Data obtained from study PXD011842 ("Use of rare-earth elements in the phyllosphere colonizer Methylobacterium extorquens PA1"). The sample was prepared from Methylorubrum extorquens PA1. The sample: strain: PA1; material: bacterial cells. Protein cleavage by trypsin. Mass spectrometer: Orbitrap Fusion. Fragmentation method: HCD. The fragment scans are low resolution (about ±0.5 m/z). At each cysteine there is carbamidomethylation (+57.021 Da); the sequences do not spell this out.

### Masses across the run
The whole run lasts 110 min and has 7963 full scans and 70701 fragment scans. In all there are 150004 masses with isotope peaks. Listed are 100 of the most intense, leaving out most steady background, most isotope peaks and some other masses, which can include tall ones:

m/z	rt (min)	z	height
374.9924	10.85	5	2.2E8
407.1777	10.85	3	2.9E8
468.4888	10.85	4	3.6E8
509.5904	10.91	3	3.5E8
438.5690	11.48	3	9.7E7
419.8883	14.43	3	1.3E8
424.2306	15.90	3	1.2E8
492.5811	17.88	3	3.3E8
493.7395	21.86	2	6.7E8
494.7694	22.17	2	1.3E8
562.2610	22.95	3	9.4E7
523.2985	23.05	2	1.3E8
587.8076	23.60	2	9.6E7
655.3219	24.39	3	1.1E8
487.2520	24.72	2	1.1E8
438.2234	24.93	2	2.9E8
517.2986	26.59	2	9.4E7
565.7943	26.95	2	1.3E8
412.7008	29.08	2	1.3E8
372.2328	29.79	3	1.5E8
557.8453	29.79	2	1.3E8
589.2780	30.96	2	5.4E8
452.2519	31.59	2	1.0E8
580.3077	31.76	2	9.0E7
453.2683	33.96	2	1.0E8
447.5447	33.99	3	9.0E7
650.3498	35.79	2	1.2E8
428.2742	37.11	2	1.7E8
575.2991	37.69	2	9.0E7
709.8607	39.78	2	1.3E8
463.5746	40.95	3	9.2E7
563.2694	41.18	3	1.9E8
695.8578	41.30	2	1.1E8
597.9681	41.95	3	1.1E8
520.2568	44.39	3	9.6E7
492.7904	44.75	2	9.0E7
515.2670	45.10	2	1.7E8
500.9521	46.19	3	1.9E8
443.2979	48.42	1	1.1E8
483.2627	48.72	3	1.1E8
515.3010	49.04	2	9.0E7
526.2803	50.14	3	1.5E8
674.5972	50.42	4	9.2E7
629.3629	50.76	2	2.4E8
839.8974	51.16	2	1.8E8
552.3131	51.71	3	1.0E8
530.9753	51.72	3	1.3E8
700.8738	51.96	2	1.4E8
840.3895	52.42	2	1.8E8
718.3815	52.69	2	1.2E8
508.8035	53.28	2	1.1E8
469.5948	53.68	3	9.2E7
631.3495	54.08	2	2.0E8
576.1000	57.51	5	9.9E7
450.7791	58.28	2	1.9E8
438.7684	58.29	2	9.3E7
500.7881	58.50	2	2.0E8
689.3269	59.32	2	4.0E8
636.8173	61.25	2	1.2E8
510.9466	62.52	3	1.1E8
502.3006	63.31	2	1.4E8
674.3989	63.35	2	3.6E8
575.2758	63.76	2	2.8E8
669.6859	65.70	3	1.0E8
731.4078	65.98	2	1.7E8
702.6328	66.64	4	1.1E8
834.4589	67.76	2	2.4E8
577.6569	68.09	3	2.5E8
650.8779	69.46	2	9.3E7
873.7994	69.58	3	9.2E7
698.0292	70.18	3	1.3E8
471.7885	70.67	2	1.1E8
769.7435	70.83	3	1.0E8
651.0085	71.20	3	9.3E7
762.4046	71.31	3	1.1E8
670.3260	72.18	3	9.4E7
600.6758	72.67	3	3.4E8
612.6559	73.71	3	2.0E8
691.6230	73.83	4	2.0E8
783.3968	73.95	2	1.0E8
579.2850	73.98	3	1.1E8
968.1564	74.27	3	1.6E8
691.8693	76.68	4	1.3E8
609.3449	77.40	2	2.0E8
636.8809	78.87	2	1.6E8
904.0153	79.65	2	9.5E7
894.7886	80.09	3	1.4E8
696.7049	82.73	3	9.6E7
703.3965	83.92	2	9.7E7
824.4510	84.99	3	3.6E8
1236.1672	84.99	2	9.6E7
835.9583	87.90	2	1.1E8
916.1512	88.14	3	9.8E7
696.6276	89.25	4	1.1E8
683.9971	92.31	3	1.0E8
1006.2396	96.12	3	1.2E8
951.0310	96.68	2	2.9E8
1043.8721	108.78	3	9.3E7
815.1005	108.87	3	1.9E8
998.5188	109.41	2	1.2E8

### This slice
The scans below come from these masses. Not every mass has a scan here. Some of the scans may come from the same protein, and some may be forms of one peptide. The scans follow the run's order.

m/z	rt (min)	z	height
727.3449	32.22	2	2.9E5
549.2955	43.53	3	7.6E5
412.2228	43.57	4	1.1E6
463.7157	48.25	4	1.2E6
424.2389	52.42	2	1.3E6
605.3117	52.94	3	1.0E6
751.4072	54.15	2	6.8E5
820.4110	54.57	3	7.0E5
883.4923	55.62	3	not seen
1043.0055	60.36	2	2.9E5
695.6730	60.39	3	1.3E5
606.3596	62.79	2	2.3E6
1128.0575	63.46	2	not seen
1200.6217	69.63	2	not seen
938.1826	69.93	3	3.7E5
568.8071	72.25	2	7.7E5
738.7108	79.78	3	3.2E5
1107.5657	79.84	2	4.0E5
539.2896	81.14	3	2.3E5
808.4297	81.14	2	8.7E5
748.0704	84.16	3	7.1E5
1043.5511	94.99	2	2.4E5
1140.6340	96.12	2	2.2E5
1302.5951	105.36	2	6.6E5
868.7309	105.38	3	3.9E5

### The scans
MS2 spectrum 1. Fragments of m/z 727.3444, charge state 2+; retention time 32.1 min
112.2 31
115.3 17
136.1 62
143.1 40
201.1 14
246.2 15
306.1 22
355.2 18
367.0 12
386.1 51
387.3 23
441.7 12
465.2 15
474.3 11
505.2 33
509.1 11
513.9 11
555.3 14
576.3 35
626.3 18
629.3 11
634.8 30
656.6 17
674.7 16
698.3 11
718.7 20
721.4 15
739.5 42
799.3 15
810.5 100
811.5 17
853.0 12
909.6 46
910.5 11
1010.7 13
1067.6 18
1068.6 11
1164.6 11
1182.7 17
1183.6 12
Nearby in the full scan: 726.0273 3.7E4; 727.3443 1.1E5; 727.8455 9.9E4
Peak labels:
246.2  y2
505.2  y5
576.3  y6
739.5  y7
810.5  y8
909.6  y9
1010.7  y10
1067.6  y11
1182.7  y12
656.6  y13++
143.1  b2
387.3  b4
721.4  y7-H2O
1164.6  y12-H2O
626.3  b7-H2O
115.3  a2
718.7  prec-H2O++
136.1  Imm-Y
811.5  y8 M+1
910.5  y9 M+1
1068.6  y11 M+1
1183.6  y12 M+1
Likeliest peptide: AAEDGTVAYAGSDVK (confidence 0.99)

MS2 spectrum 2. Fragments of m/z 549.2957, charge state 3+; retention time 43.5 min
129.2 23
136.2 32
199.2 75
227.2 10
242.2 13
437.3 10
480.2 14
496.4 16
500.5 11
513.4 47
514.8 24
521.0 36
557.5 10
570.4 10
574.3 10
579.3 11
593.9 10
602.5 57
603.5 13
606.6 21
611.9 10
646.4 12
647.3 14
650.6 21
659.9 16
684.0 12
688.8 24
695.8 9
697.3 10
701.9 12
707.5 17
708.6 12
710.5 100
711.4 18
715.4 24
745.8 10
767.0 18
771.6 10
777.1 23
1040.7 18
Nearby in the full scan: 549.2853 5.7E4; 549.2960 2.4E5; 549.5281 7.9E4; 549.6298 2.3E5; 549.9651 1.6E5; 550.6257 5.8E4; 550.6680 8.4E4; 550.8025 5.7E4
Peak labels:
513.4  y4
650.6  y5
707.5  y6
1040.7  y9
521.0  y9++
602.5  y10++
659.9  y11++
710.5  y12++
767.0  y13++
227.2  b2
129.2  y1-H2O
496.4  y4-NH3
199.2  a2
136.2  Imm-Y
Likeliest peptide: LLTDYGFEGHPLRK (confidence 0.99)

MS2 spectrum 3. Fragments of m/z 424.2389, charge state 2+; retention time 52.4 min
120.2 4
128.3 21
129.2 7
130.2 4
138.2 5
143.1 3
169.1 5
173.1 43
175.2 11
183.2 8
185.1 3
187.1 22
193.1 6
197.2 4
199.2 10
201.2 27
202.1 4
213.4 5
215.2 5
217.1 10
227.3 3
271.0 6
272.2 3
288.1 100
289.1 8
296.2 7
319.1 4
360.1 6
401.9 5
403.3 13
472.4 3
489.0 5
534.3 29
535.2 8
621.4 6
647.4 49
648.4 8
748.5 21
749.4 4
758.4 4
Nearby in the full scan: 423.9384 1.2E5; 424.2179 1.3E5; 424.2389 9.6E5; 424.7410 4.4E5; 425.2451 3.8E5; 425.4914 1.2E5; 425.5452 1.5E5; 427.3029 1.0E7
Peak labels:
175.2  y1
288.1  y2
403.3  y3
534.3  y4
647.4  y5
748.5  y6
201.2  b2
183.2  b2-H2O
296.2  b3-H2O
173.1  a2
535.2  y4 M+1
648.4  y5 M+1
749.4  y6 M+1
Likeliest peptide: VTIMDLR (confidence 0.99)

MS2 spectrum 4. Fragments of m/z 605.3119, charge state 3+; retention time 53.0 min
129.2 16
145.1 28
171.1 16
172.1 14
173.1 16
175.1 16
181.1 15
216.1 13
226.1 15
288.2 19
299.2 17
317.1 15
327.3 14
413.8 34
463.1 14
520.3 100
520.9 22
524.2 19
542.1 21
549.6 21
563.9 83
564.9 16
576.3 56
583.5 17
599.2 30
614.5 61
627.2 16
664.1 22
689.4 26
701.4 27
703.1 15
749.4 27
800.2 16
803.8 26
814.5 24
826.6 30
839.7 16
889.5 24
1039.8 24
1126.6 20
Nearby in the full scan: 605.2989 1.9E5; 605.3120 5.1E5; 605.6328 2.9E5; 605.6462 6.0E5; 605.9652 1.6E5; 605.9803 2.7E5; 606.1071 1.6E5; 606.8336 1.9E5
Peak labels:
175.1  y1
288.2  y2
701.4  y5
814.5  y6
520.3  y8++
1126.6  y9
563.9  y9++
614.5  y10++
664.1  y11++
749.4  y13++
800.2  y14++
576.3  y16+++
145.1  b2
216.1  b3
317.1  b4
826.6  y15-H2O++
299.2  b4-H2O
599.2  prec-H2O+++
Likeliest peptide: SGATGNVTSPQLHFELR (confidence 0.99)

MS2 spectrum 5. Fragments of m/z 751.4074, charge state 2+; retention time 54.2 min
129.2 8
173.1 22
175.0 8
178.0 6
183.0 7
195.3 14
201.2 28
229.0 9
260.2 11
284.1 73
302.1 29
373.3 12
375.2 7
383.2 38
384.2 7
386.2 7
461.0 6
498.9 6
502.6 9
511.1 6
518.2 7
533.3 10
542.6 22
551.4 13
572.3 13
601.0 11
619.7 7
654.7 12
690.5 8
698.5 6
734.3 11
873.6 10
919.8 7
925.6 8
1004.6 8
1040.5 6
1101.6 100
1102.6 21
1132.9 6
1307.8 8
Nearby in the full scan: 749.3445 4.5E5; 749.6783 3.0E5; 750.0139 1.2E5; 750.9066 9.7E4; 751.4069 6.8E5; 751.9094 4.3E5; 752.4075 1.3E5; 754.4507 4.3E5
Peak labels:
175.0  y1
386.2  y3
572.3  y5
873.6  y8
1004.6  y9
1101.6  y10
551.4  y10++
601.0  y11++
201.2  b2
302.1  b3
183.0  b2-H2O
284.1  b3-H2O
383.2  b4-H2O
173.1  a2
373.3  a4
1102.6  y10 M+1
Likeliest peptide: TVTVPMTTVVSNPR (confidence 0.98)

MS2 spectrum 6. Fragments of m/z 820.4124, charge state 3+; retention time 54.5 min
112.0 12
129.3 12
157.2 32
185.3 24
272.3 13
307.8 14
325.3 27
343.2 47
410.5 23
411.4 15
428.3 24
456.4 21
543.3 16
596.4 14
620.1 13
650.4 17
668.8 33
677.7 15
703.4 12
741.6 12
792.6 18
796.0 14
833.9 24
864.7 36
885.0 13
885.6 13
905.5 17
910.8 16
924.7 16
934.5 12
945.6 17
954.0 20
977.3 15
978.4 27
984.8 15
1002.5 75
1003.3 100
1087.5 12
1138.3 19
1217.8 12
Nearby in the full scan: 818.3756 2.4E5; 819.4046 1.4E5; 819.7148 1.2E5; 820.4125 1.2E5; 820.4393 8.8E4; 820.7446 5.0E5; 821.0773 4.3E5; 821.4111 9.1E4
Peak labels:
543.3  y5
272.3  y5++
905.5  y8
1217.8  y11
677.7  y12++
792.6  y14++
954.0  y16++
1002.5  y17++
668.8  y17+++
1138.3  y20++
185.3  b2
343.2  b4
456.4  b5
325.3  b4-H2O
157.2  a2 or y1-H2O
428.3  a5 or y4-H2O
1087.5  y19++ or b10-H2O
Likeliest peptide: AITGLPYCTQHAQIAYQPAAER (confidence 0.99)

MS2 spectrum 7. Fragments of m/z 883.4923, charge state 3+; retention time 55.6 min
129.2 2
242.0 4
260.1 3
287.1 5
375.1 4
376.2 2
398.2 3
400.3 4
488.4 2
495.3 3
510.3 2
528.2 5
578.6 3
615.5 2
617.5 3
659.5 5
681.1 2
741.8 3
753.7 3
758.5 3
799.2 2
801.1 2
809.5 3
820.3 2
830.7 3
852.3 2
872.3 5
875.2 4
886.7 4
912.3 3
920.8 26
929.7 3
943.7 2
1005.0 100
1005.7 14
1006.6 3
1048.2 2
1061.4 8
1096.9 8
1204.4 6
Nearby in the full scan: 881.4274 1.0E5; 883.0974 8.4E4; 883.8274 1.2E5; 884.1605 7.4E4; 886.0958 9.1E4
Peak labels:
659.5  y14++
872.3  y19++
920.8  y20++
1005.0  y22++
1061.4  y23++
1096.9  y24++
1204.4  y26++
242.0  b2
528.2  b5
809.5  b8
510.3  b5-H2O
Likeliest peptide: IQSQALPAPGPALSPRPGAVSAAPAAPR (confidence 0.90)

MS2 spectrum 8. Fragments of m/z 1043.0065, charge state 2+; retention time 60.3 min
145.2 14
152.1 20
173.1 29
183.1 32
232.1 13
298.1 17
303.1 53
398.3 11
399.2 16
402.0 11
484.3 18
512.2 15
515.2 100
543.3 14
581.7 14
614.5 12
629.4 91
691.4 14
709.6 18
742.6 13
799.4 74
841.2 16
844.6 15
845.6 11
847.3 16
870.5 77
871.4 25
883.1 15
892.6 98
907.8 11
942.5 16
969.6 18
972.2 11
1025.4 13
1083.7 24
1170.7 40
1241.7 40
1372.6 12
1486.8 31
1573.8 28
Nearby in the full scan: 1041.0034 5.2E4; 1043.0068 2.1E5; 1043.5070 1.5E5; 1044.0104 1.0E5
Peak labels:
232.1  y2
303.1  y3
515.2  y5
629.4  y6
742.6  y7
799.4  y8
870.5  y9
969.6  y10
1083.7  y11
1170.7  y12
1241.7  y13
1372.6  y14
1486.8  y16
1573.8  y17
892.6  y19++
173.1  b2
399.2  b4
512.2  b5
844.6  b9
145.2  a2
484.3  a5
871.4  y9 M+1
Likeliest peptide: TAEPISGGMASNVAGLNPDAGR (confidence 0.99)

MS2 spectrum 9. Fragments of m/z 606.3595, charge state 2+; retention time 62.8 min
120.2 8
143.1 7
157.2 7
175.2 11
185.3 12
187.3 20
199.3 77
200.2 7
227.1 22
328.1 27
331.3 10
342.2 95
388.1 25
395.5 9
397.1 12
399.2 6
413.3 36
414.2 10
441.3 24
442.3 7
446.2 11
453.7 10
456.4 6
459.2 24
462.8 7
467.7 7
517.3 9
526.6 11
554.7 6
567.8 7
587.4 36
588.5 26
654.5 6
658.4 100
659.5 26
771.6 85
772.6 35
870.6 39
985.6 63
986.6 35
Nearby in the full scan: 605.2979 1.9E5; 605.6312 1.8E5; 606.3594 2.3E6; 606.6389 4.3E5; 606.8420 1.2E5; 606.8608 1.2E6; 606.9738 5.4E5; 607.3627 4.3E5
Peak labels:
175.2  y1
331.3  y3
388.1  y4
459.2  y5
587.4  y6
658.4  y7
771.6  y8
870.6  y9
985.6  y10
227.1  b2
342.2  b3
441.3  b4
157.2  y1-H2O
199.3  a2
413.3  a4
659.5  y7 M+1
772.6  y8 M+1
986.6  y10 M+1
Likeliest peptide: LLDVIAQAGGVR (confidence 0.99)

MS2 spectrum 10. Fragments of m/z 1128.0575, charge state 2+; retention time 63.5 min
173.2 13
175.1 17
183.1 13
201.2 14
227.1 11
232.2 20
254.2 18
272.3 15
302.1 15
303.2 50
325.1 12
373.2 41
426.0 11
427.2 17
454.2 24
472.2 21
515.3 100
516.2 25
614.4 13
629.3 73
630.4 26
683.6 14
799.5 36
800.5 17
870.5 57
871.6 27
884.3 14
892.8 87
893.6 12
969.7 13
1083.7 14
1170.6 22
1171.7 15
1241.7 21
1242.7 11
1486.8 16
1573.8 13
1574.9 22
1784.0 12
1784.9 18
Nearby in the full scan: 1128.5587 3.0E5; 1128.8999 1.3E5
Relative to scan 8, the neutral mass is about 170.10 Da heavier. Shared peaks include that scan's y9, y10, y11, y12, y13, y16, y17 and y19++.
Peak labels:
175.1  y1
232.2  y2
303.2  y3
515.3  y5
629.3  y6
799.5  y8
870.5  y9
969.7  y10
1083.7  y11
1170.6  y12
1241.7  y13
1486.8  y16
1573.8  y17
1784.0  y19
892.8  y19++
272.3  b3
472.2  b5
254.2  b3-H2O
325.1  b4-H2O
454.2  b5-H2O
516.2  y5 M+1
630.4  y6 M+1
800.5  y8 M+1
871.6  y9 M+1
1171.7  y12 M+1
1242.7  y13 M+1
Likeliest peptide: VATAEPISGGMASNVAGLNPDAGR (confidence 0.99)

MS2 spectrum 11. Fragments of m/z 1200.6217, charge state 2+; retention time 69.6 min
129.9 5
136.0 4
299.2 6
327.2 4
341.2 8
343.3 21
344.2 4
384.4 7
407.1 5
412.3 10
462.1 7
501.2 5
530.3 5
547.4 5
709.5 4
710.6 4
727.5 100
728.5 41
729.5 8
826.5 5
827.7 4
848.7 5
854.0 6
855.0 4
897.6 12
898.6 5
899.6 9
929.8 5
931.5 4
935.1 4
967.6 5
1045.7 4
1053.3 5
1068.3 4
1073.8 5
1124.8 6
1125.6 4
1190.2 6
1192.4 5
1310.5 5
Peak labels:
343.3  y3
501.2  y5
727.5  y7
826.5  y8
897.6  y9
1124.8  y11
341.2  b3
412.3  b4
709.5  y7-H2O
384.4  a4
547.4  a5
136.0  Imm-Y
728.5  y7 M+1
898.6  y9 M+1
1125.6  y11 M+1
Likeliest peptide: IINAYGSSGNEGINIAVPEGTPVK (confidence 0.90)

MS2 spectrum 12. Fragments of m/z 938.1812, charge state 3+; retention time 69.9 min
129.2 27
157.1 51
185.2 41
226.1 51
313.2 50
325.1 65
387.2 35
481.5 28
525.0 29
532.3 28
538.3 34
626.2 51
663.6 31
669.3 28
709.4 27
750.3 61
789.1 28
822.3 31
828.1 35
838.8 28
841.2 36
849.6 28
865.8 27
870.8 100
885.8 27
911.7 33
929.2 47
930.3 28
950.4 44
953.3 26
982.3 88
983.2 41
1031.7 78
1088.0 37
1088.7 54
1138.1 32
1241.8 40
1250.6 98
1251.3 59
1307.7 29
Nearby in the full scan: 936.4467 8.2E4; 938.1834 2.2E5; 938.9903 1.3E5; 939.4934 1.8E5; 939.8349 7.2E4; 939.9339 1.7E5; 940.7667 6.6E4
Peak labels:
750.3  y8
950.4  y10
626.2  y19+++
1088.0  y22++
1138.1  y23++
1250.6  y25++
185.2  b2
313.2  b3
538.3  b5
849.6  b8
129.2  y1-H2O
157.1  a2
838.8  y17++ or b16++
982.3  b19++ or y20++
1031.7  y21++ or b20++
Likeliest peptide: AIQPQVLVSVTKPVSQSVTVSGEAAMGK selected as M+1 (confidence 0.85)

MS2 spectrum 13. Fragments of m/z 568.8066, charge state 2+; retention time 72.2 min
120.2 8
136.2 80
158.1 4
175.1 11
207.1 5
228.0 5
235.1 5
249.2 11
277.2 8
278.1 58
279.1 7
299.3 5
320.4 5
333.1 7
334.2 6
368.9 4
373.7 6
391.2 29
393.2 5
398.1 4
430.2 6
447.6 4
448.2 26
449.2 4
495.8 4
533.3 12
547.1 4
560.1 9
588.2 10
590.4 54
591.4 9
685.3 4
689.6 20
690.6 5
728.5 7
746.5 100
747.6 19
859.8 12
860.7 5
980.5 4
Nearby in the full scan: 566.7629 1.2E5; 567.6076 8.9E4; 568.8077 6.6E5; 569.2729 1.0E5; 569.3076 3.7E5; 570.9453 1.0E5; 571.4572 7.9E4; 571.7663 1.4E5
Peak labels:
590.4  y6
746.5  y7
373.7  y7++
980.5  y9
320.4  b3
391.2  b4
728.5  y7-H2O
560.1  prec-H2O++
136.2  Imm-Y
591.4  y6 M+1
Likeliest peptide: VGYARLSADGK (confidence 0.85)

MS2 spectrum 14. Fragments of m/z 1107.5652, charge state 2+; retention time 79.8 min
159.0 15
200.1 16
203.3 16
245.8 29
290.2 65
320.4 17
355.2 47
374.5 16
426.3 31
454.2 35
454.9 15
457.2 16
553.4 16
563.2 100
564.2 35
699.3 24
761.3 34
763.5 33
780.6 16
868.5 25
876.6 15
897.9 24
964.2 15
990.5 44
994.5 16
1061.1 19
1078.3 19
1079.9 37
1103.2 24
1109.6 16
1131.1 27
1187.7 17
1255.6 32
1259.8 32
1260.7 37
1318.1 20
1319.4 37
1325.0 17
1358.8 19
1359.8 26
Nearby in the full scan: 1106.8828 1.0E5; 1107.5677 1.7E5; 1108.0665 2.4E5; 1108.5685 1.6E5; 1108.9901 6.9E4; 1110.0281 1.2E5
Peak labels:
563.2  y5
763.5  y7
876.6  y8
990.5  y10
553.4  y11++
1259.8  y13
1358.8  y14
159.0  b2
290.2  b3
1109.6  b11
994.5  b10-H2O
564.2  y5 M+1
Likeliest peptide: SAMIPEQVVGPDGGITVPYAGR (confidence 0.90)

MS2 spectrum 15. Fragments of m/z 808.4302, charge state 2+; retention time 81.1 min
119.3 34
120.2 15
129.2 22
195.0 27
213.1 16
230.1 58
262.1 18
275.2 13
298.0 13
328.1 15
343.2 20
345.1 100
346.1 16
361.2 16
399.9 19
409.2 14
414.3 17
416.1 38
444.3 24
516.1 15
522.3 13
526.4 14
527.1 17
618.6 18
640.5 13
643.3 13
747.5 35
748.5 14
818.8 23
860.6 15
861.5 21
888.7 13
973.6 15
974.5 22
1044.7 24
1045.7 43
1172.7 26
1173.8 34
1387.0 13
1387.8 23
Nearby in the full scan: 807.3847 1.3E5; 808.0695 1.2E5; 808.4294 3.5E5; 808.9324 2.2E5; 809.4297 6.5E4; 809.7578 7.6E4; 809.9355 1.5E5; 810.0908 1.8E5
Peak labels:
275.2  y3
618.6  y6
747.5  y7
860.6  y8
973.6  y9
1044.7  y10
1172.7  y11
1387.0  y13
230.1  b2
345.1  b3
444.3  b4
643.3  b6
129.2  y1-H2O
213.1  b2-NH3
328.1  b3-NH3
416.1  a4
748.5  y7 M+1
Likeliest peptide: TQDVQALIETELAGK (confidence 0.99)

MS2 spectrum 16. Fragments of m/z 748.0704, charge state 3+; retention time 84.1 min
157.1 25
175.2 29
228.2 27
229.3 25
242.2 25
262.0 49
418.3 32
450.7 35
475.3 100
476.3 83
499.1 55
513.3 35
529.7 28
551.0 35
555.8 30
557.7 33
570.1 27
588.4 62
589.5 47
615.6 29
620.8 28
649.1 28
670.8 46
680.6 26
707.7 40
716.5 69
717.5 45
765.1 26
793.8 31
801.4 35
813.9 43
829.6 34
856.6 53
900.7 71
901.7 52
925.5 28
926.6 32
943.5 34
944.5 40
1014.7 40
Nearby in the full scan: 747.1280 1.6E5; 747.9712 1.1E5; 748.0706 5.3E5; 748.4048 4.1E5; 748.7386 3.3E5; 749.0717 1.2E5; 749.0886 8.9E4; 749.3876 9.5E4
Peak labels:
175.2  y1
262.0  y2
418.3  y4
475.3  y5
588.4  y6
716.5  y7
829.6  y8
900.7  y9
856.6  b7
943.5  b8
1014.7  b9
615.6  b11++
707.7  b13++
157.1  y1-H2O
925.5  b8-H2O
242.2  a2
901.7  y9 M+1
Likeliest peptide: RLWDDGLSASQIALQIGGVSR (confidence 0.99)

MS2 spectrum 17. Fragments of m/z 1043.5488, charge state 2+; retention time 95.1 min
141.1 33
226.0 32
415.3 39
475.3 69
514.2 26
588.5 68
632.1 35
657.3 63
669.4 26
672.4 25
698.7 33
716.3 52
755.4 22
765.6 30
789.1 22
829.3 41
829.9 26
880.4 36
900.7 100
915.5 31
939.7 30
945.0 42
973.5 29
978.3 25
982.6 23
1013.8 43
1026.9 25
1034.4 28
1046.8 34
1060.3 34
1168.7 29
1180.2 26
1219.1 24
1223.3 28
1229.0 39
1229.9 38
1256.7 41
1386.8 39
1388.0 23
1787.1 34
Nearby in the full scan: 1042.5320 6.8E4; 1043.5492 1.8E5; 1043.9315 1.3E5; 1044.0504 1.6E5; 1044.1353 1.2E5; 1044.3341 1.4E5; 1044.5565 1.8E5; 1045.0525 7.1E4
Relative to scan 16, the neutral mass is about 156.11 Da lighter. The peaks in common include scan 16's y5, y6, y7, y8 and y9.
Peak labels:
475.3  y5
588.5  y6
716.3  y7
829.9  y8
900.7  y9
1013.8  y10
1229.0  y12
1386.8  y14
1787.1  y18
415.3  b3
978.3  y19-H2O++
1168.7  b11-H2O
672.4  a6
1034.4  prec-H2O++
1388.0  y14 M+1
Likeliest peptide: LWDDGLSASQIALQIGGVSR (confidence 0.99)

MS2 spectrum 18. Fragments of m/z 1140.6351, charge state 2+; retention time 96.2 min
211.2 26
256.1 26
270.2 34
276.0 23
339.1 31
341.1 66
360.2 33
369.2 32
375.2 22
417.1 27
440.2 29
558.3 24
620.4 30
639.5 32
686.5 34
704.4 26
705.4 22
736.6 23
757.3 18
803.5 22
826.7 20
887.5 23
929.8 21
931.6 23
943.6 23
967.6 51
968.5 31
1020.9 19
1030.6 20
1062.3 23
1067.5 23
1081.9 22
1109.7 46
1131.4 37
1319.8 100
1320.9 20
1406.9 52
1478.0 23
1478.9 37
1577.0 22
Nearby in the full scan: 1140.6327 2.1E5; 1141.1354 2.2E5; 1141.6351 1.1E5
Peak labels:
276.0  y2
375.2  y3
639.5  y5
967.6  y9
1109.7  y11
1319.8  y13
1406.9  y14
1478.0  y15
1577.0  y16
270.2  b3
369.2  b4
704.4  b7
803.5  b8
686.5  b7-H2O
943.6  b10-H2O
1030.6  a11
1131.4  prec-H2O++
968.5  y9 M+1
1320.9  y13 M+1
Likeliest peptide: VLGVFSTVASPIAAGASIYTVTR (confidence 0.99)

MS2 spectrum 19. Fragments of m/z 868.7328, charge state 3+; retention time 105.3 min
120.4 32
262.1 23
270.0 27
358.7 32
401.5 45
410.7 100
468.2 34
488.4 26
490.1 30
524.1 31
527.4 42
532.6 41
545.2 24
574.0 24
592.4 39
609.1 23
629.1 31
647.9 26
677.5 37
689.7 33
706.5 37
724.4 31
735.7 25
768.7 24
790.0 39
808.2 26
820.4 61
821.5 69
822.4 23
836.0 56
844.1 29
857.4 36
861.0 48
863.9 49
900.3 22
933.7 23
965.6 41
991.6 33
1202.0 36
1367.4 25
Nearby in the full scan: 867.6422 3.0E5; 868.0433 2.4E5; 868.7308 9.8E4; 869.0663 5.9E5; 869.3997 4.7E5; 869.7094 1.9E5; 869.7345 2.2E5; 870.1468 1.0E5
Peak labels:
820.4  y8
410.7  y8++
933.7  y9
706.5  y13++
262.1  b2
524.1  b4
724.4  b6
821.5  b7
647.9  b11++
120.4  Imm-F
822.4  b7 M+1
Likeliest peptide: NFDFLSPWEGTDYVLPGDEKTSS (confidence 0.90)

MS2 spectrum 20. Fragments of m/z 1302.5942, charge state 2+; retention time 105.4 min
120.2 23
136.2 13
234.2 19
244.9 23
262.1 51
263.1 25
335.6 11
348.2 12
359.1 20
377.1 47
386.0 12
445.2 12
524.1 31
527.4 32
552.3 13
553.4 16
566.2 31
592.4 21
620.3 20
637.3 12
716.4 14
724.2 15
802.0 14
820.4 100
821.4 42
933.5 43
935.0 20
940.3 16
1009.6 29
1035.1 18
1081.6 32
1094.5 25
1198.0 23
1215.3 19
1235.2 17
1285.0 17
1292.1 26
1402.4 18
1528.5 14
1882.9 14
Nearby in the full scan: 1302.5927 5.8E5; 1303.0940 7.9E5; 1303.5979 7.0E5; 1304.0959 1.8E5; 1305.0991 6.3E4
The same neutral mass as scan 19, at another charge and at about the same time. Recurring here: scan 19's b2, b4, b6, y8 and y9.
Peak labels:
820.4  y8
933.5  y9
262.1  b2
377.1  b3
524.1  b4
637.3  b5
724.2  b6
244.9  b2-NH3
359.1  b3-H2O
620.3  b5-NH3
234.2  a2
120.2  Imm-F
136.2  Imm-Y
Likeliest peptide: NFDFLSPWEGTDYVLPGDEKTSS (confidence 0.90)

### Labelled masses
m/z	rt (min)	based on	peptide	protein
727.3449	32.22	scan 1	AAEDGTVAYAGSDVK	M23ase beta-sheet core domain-containing protein (A0A2N9AKW4)
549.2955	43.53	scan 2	LLTDYGFEGHPLRK	nuoC
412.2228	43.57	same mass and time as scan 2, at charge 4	LLTDYGFEGHPLRK	nuoC
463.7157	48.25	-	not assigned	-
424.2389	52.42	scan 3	VTIMDLR	GcrA cell cycle regulator (A0A1S1P2Y4)
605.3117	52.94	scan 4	SGATGNVTSPQLHFELR	M23ase beta-sheet core domain-containing protein (A0A2N9AKW4)
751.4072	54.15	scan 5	TVTVPMTTVVSNPR	Polysaccharide export protein (A0AAX3W8Q2)
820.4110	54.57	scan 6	AITGLPYCTQHAQIAYQPAAER	GcrA cell cycle regulator (A0A1S1P2Y4)
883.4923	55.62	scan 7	IQSQALPAPGPALSPRPGAVSAAPAAPR	M23ase beta-sheet core domain-containing protein (A0A2N9AKW4)
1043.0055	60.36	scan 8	TAEPISGGMASNVAGLNPDAGR	M23ase beta-sheet core domain-containing protein (A0A2N9AKW4)
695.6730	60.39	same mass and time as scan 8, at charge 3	TAEPISGGMASNVAGLNPDAGR	M23ase beta-sheet core domain-containing protein (A0A2N9AKW4)
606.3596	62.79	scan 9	LLDVIAQAGGVR	Polysaccharide export protein (A0AAX3W8Q2)
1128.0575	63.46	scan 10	VATAEPISGGMASNVAGLNPDAGR	M23ase beta-sheet core domain-containing protein (A0A2N9AKW4)
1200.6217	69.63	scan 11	IINAYGSSGNEGINIAVPEGTPVK	M23ase beta-sheet core domain-containing protein (A0A2N9AKW4)
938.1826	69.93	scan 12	AIQPQVLVSVTKPVSQSVTVSGEAAMGK selected as M+1	Polysaccharide export protein (A0AAX3W8Q2)
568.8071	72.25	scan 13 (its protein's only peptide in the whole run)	VGYARLSADGK	Blue-light-activated histidine kinase (A0AAX3WHN9) (rests on one peptide)
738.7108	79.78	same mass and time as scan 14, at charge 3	SAMIPEQVVGPDGGITVPYAGR	a variant or close relative of Polysaccharide export protein (A0AAX3W8Q2)
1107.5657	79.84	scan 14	SAMIPEQVVGPDGGITVPYAGR	a variant or close relative of Polysaccharide export protein (A0AAX3W8Q2)
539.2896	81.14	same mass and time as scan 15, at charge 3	TQDVQALIETELAGK	Polysaccharide export protein (A0AAX3W8Q2)
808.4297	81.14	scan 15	TQDVQALIETELAGK	Polysaccharide export protein (A0AAX3W8Q2)
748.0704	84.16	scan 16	RLWDDGLSASQIALQIGGVSR	GcrA cell cycle regulator (A0A1S1P2Y4)
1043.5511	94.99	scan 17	LWDDGLSASQIALQIGGVSR	GcrA cell cycle regulator (A0A1S1P2Y4)
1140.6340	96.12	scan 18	VLGVFSTVASPIAAGASIYTVTR	a variant or close relative of Polysaccharide export protein (A0AAX3W8Q2)
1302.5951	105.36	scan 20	NFDFLSPWEGTDYVLPGDEKTSS	nuoC
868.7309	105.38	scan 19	NFDFLSPWEGTDYVLPGDEKTSS	nuoC

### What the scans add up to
- Scans 1, 4, 7, 8, 10 and 11: 6 peptides of M23ase beta-sheet core domain-containing protein (TK0001_1208, A0A2N9AKW4, Methylorubrum extorquens). These scans cover residues 77-104, 109-132, 342-380 and 421-437 of its 451 residues.
- Scans 2, 19 and 20: 2 peptides of NADH-quinone oxidoreductase subunit C (nuoC, A9W1N1, Methylorubrum extorquens). These scans cover residues 152-165 and 197-219 of its 219 residues.
- Scans 3, 6, 16 and 17: 4 peptides of GcrA cell cycle regulator (BK022_06290, A0A1S1P2Y4, Methylorubrum extorquens). These scans cover residues 18-38, 119-125 and 148-169 of its 179 residues.
- Scans 5, 9, 12, 14, 15 and 18: 6 peptides of Polysaccharide export protein (KEC54_14345, A0AAX3W8Q2, Methylorubrum extorquens) or of its close relatives.